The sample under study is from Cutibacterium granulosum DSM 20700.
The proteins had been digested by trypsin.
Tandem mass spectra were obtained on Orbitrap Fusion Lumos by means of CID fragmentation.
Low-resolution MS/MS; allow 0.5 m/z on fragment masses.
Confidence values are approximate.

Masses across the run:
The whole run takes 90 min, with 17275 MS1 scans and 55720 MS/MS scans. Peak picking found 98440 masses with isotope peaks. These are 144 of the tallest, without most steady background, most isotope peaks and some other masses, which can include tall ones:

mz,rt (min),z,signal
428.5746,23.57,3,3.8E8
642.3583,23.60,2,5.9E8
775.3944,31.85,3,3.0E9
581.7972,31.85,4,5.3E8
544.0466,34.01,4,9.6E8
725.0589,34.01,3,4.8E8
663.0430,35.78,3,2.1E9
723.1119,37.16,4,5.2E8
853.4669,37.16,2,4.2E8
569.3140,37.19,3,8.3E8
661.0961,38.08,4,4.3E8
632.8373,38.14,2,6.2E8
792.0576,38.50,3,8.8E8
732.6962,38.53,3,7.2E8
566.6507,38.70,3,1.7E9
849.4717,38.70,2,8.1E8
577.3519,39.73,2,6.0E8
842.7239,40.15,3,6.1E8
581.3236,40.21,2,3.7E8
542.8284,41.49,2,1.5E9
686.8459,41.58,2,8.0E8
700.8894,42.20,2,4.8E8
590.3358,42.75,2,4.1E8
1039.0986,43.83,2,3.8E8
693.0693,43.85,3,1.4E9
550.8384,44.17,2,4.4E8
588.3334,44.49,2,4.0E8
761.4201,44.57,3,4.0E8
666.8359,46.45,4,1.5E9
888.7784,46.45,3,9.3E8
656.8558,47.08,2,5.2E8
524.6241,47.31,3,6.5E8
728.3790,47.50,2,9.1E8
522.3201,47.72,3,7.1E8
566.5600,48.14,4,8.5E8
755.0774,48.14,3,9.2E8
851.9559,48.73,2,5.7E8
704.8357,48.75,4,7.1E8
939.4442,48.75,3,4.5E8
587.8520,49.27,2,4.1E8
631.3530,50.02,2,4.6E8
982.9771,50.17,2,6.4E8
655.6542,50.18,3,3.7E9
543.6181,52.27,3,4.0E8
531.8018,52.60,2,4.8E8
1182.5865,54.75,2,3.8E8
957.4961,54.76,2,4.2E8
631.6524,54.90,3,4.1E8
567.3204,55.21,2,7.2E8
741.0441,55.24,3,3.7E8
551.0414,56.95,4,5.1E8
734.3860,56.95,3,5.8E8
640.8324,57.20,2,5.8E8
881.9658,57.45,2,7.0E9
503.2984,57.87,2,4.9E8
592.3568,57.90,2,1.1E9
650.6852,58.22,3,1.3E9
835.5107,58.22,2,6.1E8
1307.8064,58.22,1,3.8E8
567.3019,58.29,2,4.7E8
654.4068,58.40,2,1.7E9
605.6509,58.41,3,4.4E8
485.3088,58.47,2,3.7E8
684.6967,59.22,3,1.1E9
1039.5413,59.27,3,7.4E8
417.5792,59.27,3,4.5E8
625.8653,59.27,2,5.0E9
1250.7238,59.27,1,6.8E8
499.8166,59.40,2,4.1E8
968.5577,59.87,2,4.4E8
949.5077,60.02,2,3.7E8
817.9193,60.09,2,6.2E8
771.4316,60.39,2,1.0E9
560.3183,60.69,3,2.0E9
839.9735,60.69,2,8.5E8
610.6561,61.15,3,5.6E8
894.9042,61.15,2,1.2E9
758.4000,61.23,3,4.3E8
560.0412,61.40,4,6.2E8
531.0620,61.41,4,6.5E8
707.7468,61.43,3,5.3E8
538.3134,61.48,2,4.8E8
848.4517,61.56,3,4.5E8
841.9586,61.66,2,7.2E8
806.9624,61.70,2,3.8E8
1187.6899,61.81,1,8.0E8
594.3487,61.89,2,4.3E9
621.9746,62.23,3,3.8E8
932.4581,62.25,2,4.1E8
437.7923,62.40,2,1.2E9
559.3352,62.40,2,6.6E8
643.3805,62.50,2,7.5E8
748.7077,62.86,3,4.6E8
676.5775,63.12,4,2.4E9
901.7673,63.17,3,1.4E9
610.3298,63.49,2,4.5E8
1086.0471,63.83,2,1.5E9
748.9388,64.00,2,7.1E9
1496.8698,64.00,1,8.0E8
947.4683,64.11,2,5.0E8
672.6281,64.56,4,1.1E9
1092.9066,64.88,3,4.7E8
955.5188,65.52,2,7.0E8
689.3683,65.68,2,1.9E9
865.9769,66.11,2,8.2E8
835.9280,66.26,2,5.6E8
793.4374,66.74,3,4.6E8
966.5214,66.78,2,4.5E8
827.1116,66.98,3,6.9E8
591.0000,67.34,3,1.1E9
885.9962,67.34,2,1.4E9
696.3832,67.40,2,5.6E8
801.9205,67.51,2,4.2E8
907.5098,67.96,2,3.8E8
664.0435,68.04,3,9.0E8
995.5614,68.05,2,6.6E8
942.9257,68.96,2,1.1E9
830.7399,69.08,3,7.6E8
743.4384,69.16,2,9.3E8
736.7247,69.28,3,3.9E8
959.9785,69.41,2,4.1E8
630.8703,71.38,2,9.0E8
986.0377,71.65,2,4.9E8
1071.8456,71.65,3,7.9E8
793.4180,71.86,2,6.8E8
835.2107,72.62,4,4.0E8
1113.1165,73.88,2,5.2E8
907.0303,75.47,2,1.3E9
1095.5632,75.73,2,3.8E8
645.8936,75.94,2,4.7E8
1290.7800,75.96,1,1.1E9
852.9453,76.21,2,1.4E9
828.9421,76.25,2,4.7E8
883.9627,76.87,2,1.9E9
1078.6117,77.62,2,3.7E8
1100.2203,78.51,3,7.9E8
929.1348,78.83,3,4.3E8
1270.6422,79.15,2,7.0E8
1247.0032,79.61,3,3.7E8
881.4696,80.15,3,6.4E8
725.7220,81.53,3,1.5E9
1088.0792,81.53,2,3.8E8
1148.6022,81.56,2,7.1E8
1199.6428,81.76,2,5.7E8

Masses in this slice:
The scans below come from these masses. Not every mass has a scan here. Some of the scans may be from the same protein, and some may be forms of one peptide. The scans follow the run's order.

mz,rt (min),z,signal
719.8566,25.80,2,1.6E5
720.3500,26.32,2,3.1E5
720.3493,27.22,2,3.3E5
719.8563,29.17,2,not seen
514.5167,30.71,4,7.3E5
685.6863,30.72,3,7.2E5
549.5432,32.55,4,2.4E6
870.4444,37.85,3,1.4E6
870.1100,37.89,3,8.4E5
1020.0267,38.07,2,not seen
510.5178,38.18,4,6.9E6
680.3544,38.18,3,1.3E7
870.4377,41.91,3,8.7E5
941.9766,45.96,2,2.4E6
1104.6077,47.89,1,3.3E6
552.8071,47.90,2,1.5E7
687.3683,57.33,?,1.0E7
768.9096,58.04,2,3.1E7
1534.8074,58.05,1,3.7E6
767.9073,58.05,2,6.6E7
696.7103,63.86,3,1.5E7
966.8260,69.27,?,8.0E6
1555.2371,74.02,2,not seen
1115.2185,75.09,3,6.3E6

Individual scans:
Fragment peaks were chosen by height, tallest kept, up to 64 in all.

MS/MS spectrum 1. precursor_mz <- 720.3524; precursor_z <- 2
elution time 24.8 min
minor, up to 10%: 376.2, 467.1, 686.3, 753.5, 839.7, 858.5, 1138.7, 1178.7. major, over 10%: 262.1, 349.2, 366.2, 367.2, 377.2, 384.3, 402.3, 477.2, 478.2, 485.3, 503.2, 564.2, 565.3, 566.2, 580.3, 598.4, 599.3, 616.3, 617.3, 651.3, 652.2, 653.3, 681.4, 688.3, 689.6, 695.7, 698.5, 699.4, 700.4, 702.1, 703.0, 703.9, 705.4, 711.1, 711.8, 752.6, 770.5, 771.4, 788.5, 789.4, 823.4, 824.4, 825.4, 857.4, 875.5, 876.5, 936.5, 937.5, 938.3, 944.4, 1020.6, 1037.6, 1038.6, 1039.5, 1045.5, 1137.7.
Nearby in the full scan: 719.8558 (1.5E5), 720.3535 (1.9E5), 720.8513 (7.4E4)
What each peak is:
262.1 y2
377.2 y3
565.3 y5
652.2 y6
824.4 y8
937.5 y9
1038.6 y10
1137.7 y11
402.3 b5
503.2 b6
616.3 b7
788.5 b9
875.5 b10
1178.7 b13
705.4 y7-18
1020.6 y10-18
384.3 b5-18
485.3 b6-18
598.4 b7-18
699.4 b8-18
770.5 b9-18
857.4 b10-18
1045.5 b12-18
711.1 p-18^2
566.2 y5+i
599.3 b7-18+i
653.3 y6+i
700.4 b8-18+i
771.4 b9-18+i
789.4 b9+i
825.4 y8+i
876.5 b10+i
938.3 y9+i
1039.5 y10+i
1138.7 y11+i
Ranked matches: {"GGTSVTLTASSTN[Deamidated]DK": "95%"}
Protein: Protein translocase subunit SecD (secD, U1FFS1)

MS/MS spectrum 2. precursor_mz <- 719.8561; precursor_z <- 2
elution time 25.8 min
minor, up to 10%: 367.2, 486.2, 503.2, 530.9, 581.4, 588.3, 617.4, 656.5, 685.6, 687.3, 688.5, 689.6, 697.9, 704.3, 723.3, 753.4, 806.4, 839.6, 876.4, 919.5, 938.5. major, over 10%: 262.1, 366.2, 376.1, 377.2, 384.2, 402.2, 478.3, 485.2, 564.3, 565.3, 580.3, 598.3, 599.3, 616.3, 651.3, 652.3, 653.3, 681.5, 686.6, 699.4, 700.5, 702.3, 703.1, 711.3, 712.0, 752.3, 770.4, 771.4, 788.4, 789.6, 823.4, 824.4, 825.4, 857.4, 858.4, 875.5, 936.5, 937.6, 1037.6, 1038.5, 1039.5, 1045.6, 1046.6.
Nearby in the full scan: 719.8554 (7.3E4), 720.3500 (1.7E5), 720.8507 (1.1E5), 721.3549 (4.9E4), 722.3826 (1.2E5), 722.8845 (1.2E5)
Compared with scan 1, this peptide measures about 0.99 Da lighter. Recurring here: scan 1's b5, b6, b7, b9, b10 and y2.
What each peak is:
262.1 y2
376.1 y3
564.3 y5
651.3 y6
823.4 y8
936.5 y9
1037.6 y10
402.2 b5
503.2 b6
616.3 b7
788.4 b9
875.5 b10
806.4 y8-17
384.2 b5-18
485.2 b6-18
598.3 b7-18
770.4 b9-18
857.4 b10-18
1045.6 b12-18
588.3 a7
711.3 p-18^2
599.3 b7-18+i
617.4 b7+i
771.4 b9-18+i
789.6 b9+i
858.4 b10-18+i
876.4 b10+i
1046.6 b12-18+i
Ranked matches: {"GGTSVTLTASSTNDK": "99%"}
Protein: Protein translocase subunit SecD (secD, U1FFS1)

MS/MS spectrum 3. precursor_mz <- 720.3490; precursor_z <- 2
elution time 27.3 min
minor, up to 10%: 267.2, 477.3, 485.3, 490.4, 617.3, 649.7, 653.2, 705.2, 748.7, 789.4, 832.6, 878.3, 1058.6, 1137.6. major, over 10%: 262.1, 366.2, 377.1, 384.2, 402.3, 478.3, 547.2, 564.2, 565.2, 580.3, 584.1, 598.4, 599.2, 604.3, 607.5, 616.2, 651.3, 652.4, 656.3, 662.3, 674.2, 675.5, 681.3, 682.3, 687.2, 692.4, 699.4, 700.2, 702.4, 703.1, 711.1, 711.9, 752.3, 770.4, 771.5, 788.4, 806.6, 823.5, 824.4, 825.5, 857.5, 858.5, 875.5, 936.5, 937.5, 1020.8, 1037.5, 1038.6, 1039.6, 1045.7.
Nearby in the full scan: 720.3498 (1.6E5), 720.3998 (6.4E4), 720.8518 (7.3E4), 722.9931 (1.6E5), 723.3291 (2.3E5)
The same precursor as scan 1, but 3 min later. Shared peaks include scan 1's y2, y3, y5, y6, y8, y9, y10 and y11.
What each peak is:
262.1 y2
377.1 y3
478.3 y4
565.2 y5
652.4 y6
824.4 y8
937.5 y9
1038.6 y10
1137.6 y11
402.3 b5
616.2 b7
788.4 b9
875.5 b10
547.2 y5-18
384.2 b5-18
485.3 b6-18
598.4 b7-18
699.4 b8-18
857.5 b10-18
711.1 p-18^2
599.2 b7-18+i
617.3 b7+i
653.2 y6+i
700.2 b8-18+i
789.4 b9+i
825.5 y8+i
858.5 b10-18+i
1039.6 y10+i
Ranked matches: {"GGTSVTLTASSTN[Deamidated]DK": "98%"}
Protein: Protein translocase subunit SecD (secD, U1FFS1)

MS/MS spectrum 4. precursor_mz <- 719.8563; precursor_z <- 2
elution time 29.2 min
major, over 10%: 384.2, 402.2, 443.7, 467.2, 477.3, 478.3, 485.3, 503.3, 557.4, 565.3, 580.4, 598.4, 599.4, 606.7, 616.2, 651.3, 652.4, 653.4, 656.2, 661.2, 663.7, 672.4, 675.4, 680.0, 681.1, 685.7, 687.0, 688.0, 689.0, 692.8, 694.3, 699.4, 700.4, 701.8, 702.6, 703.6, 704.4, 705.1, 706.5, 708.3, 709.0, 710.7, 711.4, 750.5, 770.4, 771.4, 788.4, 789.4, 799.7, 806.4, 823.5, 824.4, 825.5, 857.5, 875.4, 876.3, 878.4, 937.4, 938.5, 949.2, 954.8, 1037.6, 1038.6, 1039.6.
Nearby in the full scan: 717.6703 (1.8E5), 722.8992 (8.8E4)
Same precursor as scan 2, but 3 min later. Shared peaks include scan 2's b5, b6, b9, b10, y6, y8 and y10.
What each peak is:
477.3 y4
651.3 y6
823.5 y8
1037.6 y10
402.2 b5
503.3 b6
788.4 b9
875.4 b10
384.2 b5-18
485.3 b6-18
598.4 b7-18
699.4 b8-18
770.4 b9-18
857.5 b10-18
710.7 p-18^2
599.4 b7-18+i
789.4 b9+i
876.3 b10+i
Ranked matches: {"GGTSVTLTASSTNDK": "90%"}
Protein: Protein translocase subunit SecD (secD, U1FFS1)

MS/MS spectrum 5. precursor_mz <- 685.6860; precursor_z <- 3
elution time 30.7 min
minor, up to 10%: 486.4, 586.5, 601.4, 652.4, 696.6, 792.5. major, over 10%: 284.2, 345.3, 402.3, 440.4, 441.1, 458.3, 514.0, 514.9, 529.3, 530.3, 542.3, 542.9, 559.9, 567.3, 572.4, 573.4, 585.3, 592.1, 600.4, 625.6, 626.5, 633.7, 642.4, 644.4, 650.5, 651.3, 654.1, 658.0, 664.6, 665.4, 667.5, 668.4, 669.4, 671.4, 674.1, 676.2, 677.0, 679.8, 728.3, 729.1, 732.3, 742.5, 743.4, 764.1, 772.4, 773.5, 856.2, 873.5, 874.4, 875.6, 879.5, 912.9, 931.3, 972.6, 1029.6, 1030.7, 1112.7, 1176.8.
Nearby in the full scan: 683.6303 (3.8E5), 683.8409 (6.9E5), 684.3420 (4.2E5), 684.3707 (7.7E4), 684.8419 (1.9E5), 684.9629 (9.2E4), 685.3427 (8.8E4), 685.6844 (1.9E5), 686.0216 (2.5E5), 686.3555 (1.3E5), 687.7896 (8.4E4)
What each peak is:
345.3 y3
458.3 y4
529.3 y5
644.4 y6
772.4 y7
873.5 y8
972.6 y9
1029.6 y10
1176.8 y11
600.4 b6
671.4 b7
742.5 b8
879.5 b9
514.0 b10^2
542.3 b11^2
592.1 b12^2
642.4 b13^2
764.1 b15^2
856.2 b17^2
284.2 b3-17
440.4 y4-18 or b9^2
679.8 p-18^3
530.3 y5+i
601.4 b6+i
743.4 b8+i
1030.7 y10+i
Ranked matches: {"RGSGLEAAHM[Oxidation]GVTQDALLGR": "99%"}
Protein: Protein translocase subunit SecD (secD, U1FFS1)

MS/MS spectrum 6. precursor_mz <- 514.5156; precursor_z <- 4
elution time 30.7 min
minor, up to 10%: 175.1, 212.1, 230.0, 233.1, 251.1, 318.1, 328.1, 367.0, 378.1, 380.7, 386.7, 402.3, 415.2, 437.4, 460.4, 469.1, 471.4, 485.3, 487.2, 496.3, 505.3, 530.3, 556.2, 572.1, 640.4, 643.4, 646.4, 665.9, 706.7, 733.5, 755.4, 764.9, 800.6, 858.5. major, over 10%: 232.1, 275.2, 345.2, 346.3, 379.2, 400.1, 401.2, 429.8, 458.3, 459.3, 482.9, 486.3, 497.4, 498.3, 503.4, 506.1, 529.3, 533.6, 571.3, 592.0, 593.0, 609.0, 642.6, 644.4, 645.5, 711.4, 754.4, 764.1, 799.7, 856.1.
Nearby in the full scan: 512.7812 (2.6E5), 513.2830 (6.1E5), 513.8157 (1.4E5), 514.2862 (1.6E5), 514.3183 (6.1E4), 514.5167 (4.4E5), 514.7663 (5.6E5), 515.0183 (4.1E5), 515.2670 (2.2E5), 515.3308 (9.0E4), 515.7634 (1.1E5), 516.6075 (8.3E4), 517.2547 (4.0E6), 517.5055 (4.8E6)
Same neutral mass as scan 5, at another charge and at about the same time. The peaks in common include that scan's b12^2, b13^2, b15^2, b17^2, y3, y4, y5 and y6.
What each peak is:
175.1 y1
232.1 y2
345.2 y3
458.3 y4
529.3 y5
644.4 y6
386.7 y7^2
437.4 y8^2
486.3 y14^3
592.0 b12^2
642.6 b13^2
706.7 b14^2
764.1 b15^2
799.7 b16^2
856.1 b17^2
571.3 b17^3
754.4 y7-18
459.3 y4+i
530.3 y5+i
645.5 y6+i
Ranked matches: {"RGSGLEAAHM[Oxidation]GVTQDALLGR": "99%"}
Protein: Protein translocase subunit SecD (secD, U1FFS1)

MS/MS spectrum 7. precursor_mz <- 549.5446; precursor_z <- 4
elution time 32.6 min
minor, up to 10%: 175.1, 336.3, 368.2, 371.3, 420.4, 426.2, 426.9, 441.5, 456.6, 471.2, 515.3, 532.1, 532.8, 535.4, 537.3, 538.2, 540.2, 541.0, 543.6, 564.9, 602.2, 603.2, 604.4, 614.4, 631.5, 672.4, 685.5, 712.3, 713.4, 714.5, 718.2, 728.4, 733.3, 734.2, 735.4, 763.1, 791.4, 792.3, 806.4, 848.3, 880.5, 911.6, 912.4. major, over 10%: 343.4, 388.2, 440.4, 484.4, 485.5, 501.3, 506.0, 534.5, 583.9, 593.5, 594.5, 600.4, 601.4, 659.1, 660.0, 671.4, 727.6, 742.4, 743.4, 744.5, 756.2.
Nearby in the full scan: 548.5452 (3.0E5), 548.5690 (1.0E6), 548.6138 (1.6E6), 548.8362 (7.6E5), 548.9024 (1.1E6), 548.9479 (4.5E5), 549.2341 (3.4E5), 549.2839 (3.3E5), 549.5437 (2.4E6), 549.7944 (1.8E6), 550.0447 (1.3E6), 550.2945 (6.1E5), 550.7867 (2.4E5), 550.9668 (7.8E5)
Compared with scan 5, this peptide measures about 140.11 Da heavier. Shared peaks include scan 5's b6, b7 and b8. Shifted by that mass, divided by the ion's charge: that scan's b10^2 to 583.9 (b12^2 here).
What each peak is:
175.1 y1
388.2 y3
501.3 y4
614.4 y5
685.5 y6
343.4 y6^2
515.3 y9^2
564.9 y10^2
593.5 y11^2
659.1 y12^2
727.6 y13^2
485.5 y13^3
763.1 y14^2
471.2 b5
600.4 b6
671.4 b7
336.3 b7^2
742.4 b8
440.4 b9^2
506.0 b10^2
534.5 b11^2
583.9 b12^2
756.2 b15^2
791.4 b16^2
484.4 y4-17
601.4 b6+i
672.4 b7+i
743.4 b8+i
Ranked matches: {"RGSGLEAAHMGVTQDALLGRR": "99%"}
Protein: Protein translocase subunit SecD (secD, U1FFS1)

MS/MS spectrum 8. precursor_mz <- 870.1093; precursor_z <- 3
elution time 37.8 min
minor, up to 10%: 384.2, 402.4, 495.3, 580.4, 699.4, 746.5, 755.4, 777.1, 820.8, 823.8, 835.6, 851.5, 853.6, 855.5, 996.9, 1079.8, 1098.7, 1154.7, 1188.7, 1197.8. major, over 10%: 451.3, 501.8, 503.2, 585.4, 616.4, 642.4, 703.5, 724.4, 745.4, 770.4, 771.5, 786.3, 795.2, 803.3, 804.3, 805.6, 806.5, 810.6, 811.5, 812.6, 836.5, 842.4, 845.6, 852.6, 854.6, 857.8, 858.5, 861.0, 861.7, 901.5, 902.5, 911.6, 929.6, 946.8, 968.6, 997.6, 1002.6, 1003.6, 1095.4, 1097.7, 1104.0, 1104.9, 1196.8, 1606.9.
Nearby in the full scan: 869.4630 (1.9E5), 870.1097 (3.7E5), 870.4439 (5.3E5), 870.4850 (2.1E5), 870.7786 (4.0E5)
What each peak is:
703.5 y6
901.5 y8
451.3 y8^2
1002.6 y9
501.8 y9^2
1188.7 y11
946.8 y18^2
1104.0 y21^2
851.5 y25^3
402.4 b5
1606.9 b17
854.6 b18^2
384.2 b5-18
699.4 b8-18
770.4 b9-18
580.4 b13-18^2
745.4 b16-18^2
795.2 b17-18^2
845.6 b18-18^2
503.2 b6 or y4
616.4 y5 or b7
858.5 y16-18^2 or b10-17
996.9 y19^2 or b21^2
902.5 y8+i
1003.6 y9+i
Ranked matches: {"GGTSVTLTASSTNDKSVTPTSLEQAR": "90%"}
Protein: Protein translocase subunit SecD (secD, U1FFS1)

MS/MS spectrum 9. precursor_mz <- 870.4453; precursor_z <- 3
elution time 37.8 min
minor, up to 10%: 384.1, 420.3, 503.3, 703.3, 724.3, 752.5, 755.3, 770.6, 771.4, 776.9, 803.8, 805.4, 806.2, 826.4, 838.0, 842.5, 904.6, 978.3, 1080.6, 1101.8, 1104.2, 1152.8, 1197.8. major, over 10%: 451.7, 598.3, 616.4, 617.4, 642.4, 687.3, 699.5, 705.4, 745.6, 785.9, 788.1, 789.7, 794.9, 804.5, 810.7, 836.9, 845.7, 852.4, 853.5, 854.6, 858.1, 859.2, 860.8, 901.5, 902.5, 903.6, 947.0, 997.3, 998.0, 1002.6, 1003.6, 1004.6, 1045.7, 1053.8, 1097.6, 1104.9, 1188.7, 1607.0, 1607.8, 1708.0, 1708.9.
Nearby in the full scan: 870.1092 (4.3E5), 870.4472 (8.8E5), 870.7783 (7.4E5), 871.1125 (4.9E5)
What each peak is:
703.3 y6
804.5 y7
901.5 y8
1002.6 y9
1101.8 y10
1188.7 y11
947.0 y18^2
1104.2 y21^2
1607.0 b17
1708.0 b18
854.6 b18^2
699.5 b8-18
745.6 b16-18^2
503.3 y4 or b6
616.4 y5 or b7
997.3 y19^2 or b21^2
1053.8 y20^2 or b22^2
805.4 y7+i
902.5 y8+i
1003.6 y9+i
1607.8 b17+i
1708.9 b18+i
Ranked matches: {"GGTSVTLTASSTNDKSVTPTSLEQAR picked at isotope +1": "90%", "GGTSVTLTASSTN[Deamidated]DKSVTPTSLEQAR": "5%"}
The extra dalton could be deamidation or an isotope peak.
Protein: Protein translocase subunit SecD (secD, U1FFS1)

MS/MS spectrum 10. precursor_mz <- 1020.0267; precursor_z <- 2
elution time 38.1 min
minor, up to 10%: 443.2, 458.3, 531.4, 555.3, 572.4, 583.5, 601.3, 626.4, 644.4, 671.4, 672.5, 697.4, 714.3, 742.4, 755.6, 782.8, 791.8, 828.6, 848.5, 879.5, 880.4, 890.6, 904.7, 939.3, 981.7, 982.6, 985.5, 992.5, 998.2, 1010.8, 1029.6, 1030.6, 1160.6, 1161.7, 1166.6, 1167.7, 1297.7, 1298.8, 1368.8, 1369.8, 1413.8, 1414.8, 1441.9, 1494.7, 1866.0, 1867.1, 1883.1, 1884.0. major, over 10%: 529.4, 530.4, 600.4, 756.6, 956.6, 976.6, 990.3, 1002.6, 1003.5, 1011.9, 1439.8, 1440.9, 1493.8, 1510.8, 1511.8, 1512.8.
Compared with scan 6, this peptide measures about 15.99 Da lighter. Shared peaks include scan 6's y4, y5 and y6. Moved by the same mass, divided by the ion's charge: scan 6's b16^2 to 791.8.
What each peak is:
458.3 y4
529.4 y5
644.4 y6
1029.6 y10
1160.6 y11
1297.7 y12
1368.8 y13
1439.8 y14
1883.1 y19
600.4 b6
671.4 b7
742.4 b8
879.5 b9
1166.6 b12
1510.8 b15
791.8 b16^2
626.4 y6-18
1866.0 y19-17
992.5 b10-18
1493.8 b15-17
572.4 a6
1010.8 p-18^2
1011.9 p-17^2
530.4 y5+i
601.3 b6+i
1161.7 y11+i
1167.7 b12+i
1494.7 b15-17+i
1511.8 b15+i
1867.1 y19-17+i
1884.0 y19+i
Ranked matches: {"RGSGLEAAHMGVTQDALLGR": "99%"}
Protein: Protein translocase subunit SecD (secD, U1FFS1)

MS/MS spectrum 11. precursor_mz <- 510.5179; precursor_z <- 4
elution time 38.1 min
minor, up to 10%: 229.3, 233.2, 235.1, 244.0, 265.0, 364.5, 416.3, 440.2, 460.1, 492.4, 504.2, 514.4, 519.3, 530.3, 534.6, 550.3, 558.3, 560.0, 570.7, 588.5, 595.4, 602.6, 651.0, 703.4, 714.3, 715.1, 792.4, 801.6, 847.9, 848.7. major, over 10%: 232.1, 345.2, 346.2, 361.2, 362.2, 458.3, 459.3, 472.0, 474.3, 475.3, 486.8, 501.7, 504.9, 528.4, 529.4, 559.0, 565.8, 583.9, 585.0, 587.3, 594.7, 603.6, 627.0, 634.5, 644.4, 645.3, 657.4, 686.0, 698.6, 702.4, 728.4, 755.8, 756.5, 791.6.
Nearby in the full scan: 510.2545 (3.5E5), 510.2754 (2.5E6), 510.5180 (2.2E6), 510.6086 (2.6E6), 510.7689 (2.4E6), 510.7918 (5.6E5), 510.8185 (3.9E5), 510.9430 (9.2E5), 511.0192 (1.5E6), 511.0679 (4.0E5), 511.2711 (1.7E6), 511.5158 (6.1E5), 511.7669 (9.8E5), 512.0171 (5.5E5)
Same neutral mass as scan 10, in a different charge state and at about the same time. Shared peaks include scan 10's b16^2, y4, y5 and y6.
What each peak is:
232.1 y2
345.2 y3
458.3 y4
529.4 y5
644.4 y6
486.8 y9^2
583.9 b12^2
634.5 b13^2
698.6 b14^2
755.8 b15^2
791.6 b16^2
847.9 b17^2
714.3 a8
459.3 y4+i
530.3 y5+i
645.3 y6+i
Ranked matches: {"RGSGLEAAHMGVTQDALLGR": "90%"}
Protein: Protein translocase subunit SecD (secD, U1FFS1)

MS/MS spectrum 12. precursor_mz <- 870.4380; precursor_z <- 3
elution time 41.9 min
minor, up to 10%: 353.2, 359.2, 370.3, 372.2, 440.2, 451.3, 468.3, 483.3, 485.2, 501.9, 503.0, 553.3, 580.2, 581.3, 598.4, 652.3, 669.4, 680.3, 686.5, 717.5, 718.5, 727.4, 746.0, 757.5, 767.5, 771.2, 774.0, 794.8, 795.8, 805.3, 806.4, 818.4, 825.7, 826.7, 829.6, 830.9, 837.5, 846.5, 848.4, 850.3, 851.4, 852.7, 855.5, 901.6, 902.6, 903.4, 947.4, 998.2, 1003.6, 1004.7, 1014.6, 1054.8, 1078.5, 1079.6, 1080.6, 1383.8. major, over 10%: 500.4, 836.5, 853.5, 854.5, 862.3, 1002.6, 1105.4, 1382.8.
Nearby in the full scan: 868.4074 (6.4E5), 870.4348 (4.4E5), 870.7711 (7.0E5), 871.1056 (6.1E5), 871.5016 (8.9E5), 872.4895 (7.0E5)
What each peak is:
805.3 y7
774.0 y14^2
359.2 b8^2
854.5 b18^2
485.2 b6-18
598.4 b7-18
Ranked matches: {"GGTSVTLTASSTNDKSVTPTSLEQ[Deamidated]AR": "25%", "GGTSVTLTASSTN[Deamidated]DKSVTPTSLEQAR": "10%"}
The fragments leave the site open.
Protein: Protein translocase subunit SecD (secD, U1FFS1), if the peptide is right

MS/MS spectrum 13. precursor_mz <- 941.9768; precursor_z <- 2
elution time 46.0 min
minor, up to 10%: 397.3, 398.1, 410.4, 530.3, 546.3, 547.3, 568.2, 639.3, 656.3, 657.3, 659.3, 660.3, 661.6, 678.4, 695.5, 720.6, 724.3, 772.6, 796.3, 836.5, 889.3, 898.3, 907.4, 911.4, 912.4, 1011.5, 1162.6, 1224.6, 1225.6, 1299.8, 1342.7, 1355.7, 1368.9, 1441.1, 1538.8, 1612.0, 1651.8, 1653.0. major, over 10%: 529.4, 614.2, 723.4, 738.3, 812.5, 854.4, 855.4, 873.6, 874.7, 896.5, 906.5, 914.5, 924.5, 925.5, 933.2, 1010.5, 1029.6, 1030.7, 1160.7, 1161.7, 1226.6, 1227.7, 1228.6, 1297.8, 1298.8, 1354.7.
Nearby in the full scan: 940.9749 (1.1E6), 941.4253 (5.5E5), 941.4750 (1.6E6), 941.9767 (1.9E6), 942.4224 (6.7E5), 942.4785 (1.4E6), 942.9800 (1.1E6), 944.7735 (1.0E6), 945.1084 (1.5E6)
Compared with scan 10, the neutral mass is about 156.10 Da lighter. The peaks in common include that scan's y5, y10, y11, y12 and y13. Moved by the same mass: that scan's b9 to 723.4 (b8 here), b12 to 1010.5 (b11 here), b15 to 1354.7 (b14 here).
What each peak is:
529.4 y5
772.6 y7
873.6 y8
1029.6 y10
1160.7 y11
1297.8 y12
1368.9 y13
720.6 y14^2
723.4 b8
854.4 b9
911.4 b10
1010.5 b11
1354.7 b14
1538.8 b16
1651.8 b17
836.5 b9-18
695.5 a8
933.2 p-18^2
530.3 y5+i
724.3 b8+i
855.4 b9+i
874.7 y8+i
1011.5 b11+i
1030.7 y10+i
1161.7 y11+i
1298.8 y12+i
1355.7 b14+i
1653.0 b17+i
Ranked matches: {"GSGLEAAHMGVTQDALLGR": "98%"}
Protein: Protein translocase subunit SecD (secD, U1FFS1)

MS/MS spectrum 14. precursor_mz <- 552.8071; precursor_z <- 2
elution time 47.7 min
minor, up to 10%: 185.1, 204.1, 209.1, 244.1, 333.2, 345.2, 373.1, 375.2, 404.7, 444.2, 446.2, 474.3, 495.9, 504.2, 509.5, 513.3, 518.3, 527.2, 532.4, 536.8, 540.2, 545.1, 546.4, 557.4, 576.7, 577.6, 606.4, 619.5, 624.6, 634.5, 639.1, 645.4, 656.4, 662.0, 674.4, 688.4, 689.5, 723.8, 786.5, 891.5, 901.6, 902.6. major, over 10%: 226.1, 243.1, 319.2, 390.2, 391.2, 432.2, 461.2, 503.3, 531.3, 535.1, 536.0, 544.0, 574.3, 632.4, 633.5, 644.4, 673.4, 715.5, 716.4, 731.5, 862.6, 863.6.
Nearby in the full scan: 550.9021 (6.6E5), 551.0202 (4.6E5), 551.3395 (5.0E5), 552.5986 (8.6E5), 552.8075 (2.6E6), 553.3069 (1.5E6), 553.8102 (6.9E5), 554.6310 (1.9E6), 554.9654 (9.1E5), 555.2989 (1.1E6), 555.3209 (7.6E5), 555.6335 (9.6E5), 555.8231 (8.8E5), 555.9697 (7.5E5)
What each peak is:
204.1 y2
319.2 y3
432.2 y4
531.3 y5
644.4 y6
715.5 y7
862.6 y8
495.9 y9^2
243.1 b2
390.2 b3
461.2 b4
574.3 b5
673.4 b6
786.5 b7
901.6 b8
513.3 y5-18
226.1 b2-17
373.1 b3-17
444.2 b4-17
557.4 b5-17
656.4 b6-17
546.4 a5
544.0 p-18^2
391.2 b3+i
532.4 y5+i
645.4 y6+i
674.4 b6+i
716.4 y7+i
863.6 y8+i
902.6 b8+i
Ranked matches: {"NQFAIVLDGK": "99%"}
Protein: Protein translocase subunit SecD (secD, U1FFS1)

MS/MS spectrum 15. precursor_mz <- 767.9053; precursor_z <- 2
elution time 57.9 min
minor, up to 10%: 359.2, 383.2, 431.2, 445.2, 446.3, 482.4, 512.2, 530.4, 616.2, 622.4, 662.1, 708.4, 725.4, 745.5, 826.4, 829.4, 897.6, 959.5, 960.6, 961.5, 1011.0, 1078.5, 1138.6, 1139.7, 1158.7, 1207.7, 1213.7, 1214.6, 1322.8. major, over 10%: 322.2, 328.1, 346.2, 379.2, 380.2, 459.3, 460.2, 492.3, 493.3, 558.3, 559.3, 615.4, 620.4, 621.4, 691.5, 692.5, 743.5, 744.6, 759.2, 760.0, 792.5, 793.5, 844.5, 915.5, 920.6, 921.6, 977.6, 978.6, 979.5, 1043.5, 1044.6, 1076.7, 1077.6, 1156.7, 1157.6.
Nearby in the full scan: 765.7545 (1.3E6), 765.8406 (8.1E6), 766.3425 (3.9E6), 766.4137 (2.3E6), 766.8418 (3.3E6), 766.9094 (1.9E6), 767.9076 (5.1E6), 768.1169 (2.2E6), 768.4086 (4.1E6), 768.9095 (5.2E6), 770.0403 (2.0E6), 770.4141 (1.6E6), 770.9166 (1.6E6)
What each peak is:
322.2 y2
379.2 y3
492.3 y4
620.4 y5
691.5 y6
792.5 y7
920.6 y8
977.6 y9
1076.7 y10
1207.7 y11
1322.8 y12
662.1 y12^2
328.1 b3
459.3 b4
558.3 b5
615.4 b6
743.5 b7
844.5 b8
915.5 b9
1043.5 b10
1156.7 b11
1213.7 b12
960.6 y9-17
725.4 b7-18
826.4 b8-18
897.6 b9-18
1138.6 b11-18
1139.7 b11-17
431.2 a4
530.4 a5
759.2 p-18^2
380.2 y3+i
493.3 y4+i
621.4 y5+i
692.5 y6+i
793.5 y7+i
961.5 y9-17+i
978.6 y9+i
1044.6 b10+i
1157.6 b11+i
Ranked matches: {"LVDMVGQTAQLGFR": "99%"}
Protein: Protein translocase subunit SecD (secD, U1FFS1)

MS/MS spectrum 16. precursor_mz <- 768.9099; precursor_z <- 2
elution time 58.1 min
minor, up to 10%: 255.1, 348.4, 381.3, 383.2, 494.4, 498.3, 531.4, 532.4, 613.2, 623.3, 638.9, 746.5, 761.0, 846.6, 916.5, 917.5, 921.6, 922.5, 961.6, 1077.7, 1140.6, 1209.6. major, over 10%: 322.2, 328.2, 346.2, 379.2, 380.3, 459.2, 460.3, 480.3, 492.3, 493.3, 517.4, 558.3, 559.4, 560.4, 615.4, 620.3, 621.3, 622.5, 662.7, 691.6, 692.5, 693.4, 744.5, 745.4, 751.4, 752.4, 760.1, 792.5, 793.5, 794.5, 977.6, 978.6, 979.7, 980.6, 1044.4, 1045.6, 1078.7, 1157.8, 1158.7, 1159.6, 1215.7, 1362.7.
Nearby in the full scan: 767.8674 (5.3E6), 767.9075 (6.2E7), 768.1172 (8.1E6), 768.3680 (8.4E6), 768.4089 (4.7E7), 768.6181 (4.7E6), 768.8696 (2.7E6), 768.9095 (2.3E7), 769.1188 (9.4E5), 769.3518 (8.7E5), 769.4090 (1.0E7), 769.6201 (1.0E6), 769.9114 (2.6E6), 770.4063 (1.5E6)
What each peak is:
322.2 y2
379.2 y3
492.3 y4
620.3 y5
691.6 y6
792.5 y7
921.6 y8
978.6 y9
1077.7 y10
662.7 y12^2
328.2 b3
459.2 b4
558.3 b5
615.4 b6
744.5 b7
916.5 b9
1044.4 b10
1157.8 b11
961.6 y9-17
1140.6 b11-17
380.3 y3+i
Ranked matches: {"LVDMVGQ[Deamidated]TAQLGFR picked at isotope +1": "90%"}
Protein: Protein translocase subunit SecD (secD, U1FFS1)

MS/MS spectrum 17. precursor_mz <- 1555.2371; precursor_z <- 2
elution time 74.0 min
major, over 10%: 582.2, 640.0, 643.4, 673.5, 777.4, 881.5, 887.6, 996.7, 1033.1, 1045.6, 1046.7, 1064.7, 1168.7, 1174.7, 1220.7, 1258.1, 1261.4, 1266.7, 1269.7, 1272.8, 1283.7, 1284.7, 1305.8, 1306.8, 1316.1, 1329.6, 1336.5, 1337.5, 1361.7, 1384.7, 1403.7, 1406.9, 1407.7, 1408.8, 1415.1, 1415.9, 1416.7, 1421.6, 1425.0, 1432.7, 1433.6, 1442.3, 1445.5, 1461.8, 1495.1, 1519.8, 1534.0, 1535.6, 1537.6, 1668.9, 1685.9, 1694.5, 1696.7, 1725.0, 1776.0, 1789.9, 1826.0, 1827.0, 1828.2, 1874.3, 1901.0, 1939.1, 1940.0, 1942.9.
What each peak is:
887.6 y8
1045.6 y10
1174.7 y11
1305.8 y12
1406.9 y13
1725.0 y16
1826.0 y17
1939.1 y18
1433.6 y27^2
1283.7 b13
1384.7 b14
1266.7 b13-17
1685.9 b17-17
1046.7 y10+i
1284.7 b13+i
1306.8 y12+i
1407.7 y13+i
1940.0 y18+i
Ranked matches: {"GGQC[Carbamidomethyl]PITAGEAQITGNFTMESADDLANVLK picked at isotope +1": "90%"}
Protein: Protein translocase subunit SecD (secD, U1FFS1)

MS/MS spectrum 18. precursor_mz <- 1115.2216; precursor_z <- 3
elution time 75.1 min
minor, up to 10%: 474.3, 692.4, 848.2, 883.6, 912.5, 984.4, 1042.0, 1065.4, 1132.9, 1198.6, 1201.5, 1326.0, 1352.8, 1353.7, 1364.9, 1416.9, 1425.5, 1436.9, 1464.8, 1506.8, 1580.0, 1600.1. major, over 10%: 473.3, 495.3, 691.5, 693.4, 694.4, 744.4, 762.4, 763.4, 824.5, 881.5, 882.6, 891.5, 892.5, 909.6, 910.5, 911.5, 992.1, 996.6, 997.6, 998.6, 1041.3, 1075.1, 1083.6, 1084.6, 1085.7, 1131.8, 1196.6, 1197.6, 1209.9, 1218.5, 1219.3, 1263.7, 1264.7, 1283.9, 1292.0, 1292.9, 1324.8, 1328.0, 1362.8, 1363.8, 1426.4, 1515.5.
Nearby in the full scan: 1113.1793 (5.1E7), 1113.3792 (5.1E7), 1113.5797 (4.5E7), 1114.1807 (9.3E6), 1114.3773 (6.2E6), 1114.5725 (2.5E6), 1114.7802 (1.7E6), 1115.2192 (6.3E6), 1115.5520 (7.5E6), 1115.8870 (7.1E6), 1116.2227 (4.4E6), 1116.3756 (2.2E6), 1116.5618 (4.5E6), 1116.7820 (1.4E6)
What each peak is:
473.3 y5
693.4 y7
824.5 y8
881.5 y9
996.6 y10
1083.6 y11
1196.6 y12
1324.8 y13
848.2 y16^2
1041.3 y20^2
1218.5 y24^2
1292.0 y25^2
1425.5 y28^2
495.3 b4
691.5 b6
762.4 b7
909.6 b8
1263.7 b12
1362.8 b13
1464.8 b28^2
744.4 b7-18
891.5 b8-18
474.3 y5+i
692.4 b6+i
694.4 y7+i
763.4 b7+i
892.5 b8-18+i
910.5 b8+i
997.6 y10+i
1264.7 b12+i
1326.0 y13+i
1363.8 b13+i
Ranked matches: {"YMLSPVAFPGTVVTDANQQQLSN[Deamidated]GMGYGVGLK": "98%"}
Protein: Protein translocase subunit SecD (secD, U1FFS1)

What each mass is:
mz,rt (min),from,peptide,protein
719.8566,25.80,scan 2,GGTSVTLTASSTNDK,secD
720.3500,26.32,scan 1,GGTSVTLTASSTN[Deamidated]DK,secD
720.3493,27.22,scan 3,GGTSVTLTASSTN[Deamidated]DK,secD
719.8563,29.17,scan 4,GGTSVTLTASSTNDK,secD
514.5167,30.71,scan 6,RGSGLEAAHM[Oxidation]GVTQDALLGR,secD
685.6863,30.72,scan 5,RGSGLEAAHM[Oxidation]GVTQDALLGR,secD
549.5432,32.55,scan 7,RGSGLEAAHMGVTQDALLGRR,secD
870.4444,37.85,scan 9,GGTSVTLTASSTNDKSVTPTSLEQAR picked at isotope +1,secD
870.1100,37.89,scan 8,GGTSVTLTASSTNDKSVTPTSLEQAR,secD
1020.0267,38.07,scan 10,RGSGLEAAHMGVTQDALLGR,secD
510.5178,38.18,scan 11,RGSGLEAAHMGVTQDALLGR,secD
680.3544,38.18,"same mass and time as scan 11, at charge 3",RGSGLEAAHMGVTQDALLGR,secD
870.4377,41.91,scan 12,GGTSVTLTASSTNDKSVTPTSLEQ[Deamidated]AR (only a guess),"secD, if the peptide is right"
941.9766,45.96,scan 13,GSGLEAAHMGVTQDALLGR,secD
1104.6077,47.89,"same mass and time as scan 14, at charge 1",NQFAIVLDGK,secD
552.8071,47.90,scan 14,NQFAIVLDGK,secD
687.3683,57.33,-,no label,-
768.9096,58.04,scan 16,LVDMVGQ[Deamidated]TAQLGFR picked at isotope +1,secD
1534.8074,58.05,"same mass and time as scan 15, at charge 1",LVDMVGQTAQLGFR,secD
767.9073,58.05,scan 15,LVDMVGQTAQLGFR,secD
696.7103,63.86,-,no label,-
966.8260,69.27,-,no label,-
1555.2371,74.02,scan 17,GGQC[Carbamidomethyl]PITAGEAQITGNFTMESADDLANVLK picked at isotope +1,secD
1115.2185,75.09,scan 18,YMLSPVAFPGTVVTDANQQQLSN[Deamidated]GMGYGVGLK,secD

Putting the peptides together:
- Scans 1, 2, 3, 4, 5, 6, 7, 8, 9, 10, 11, 13, 14, 15, 16, 17 and 18: 9 peptides of Protein translocase subunit SecD (secD, U1FFS1). These scans cover residues 31-56, 93-106, 211-242, 266-275, 287-316 and 509-529 of its 551 residues. Scan 12 may belong here too.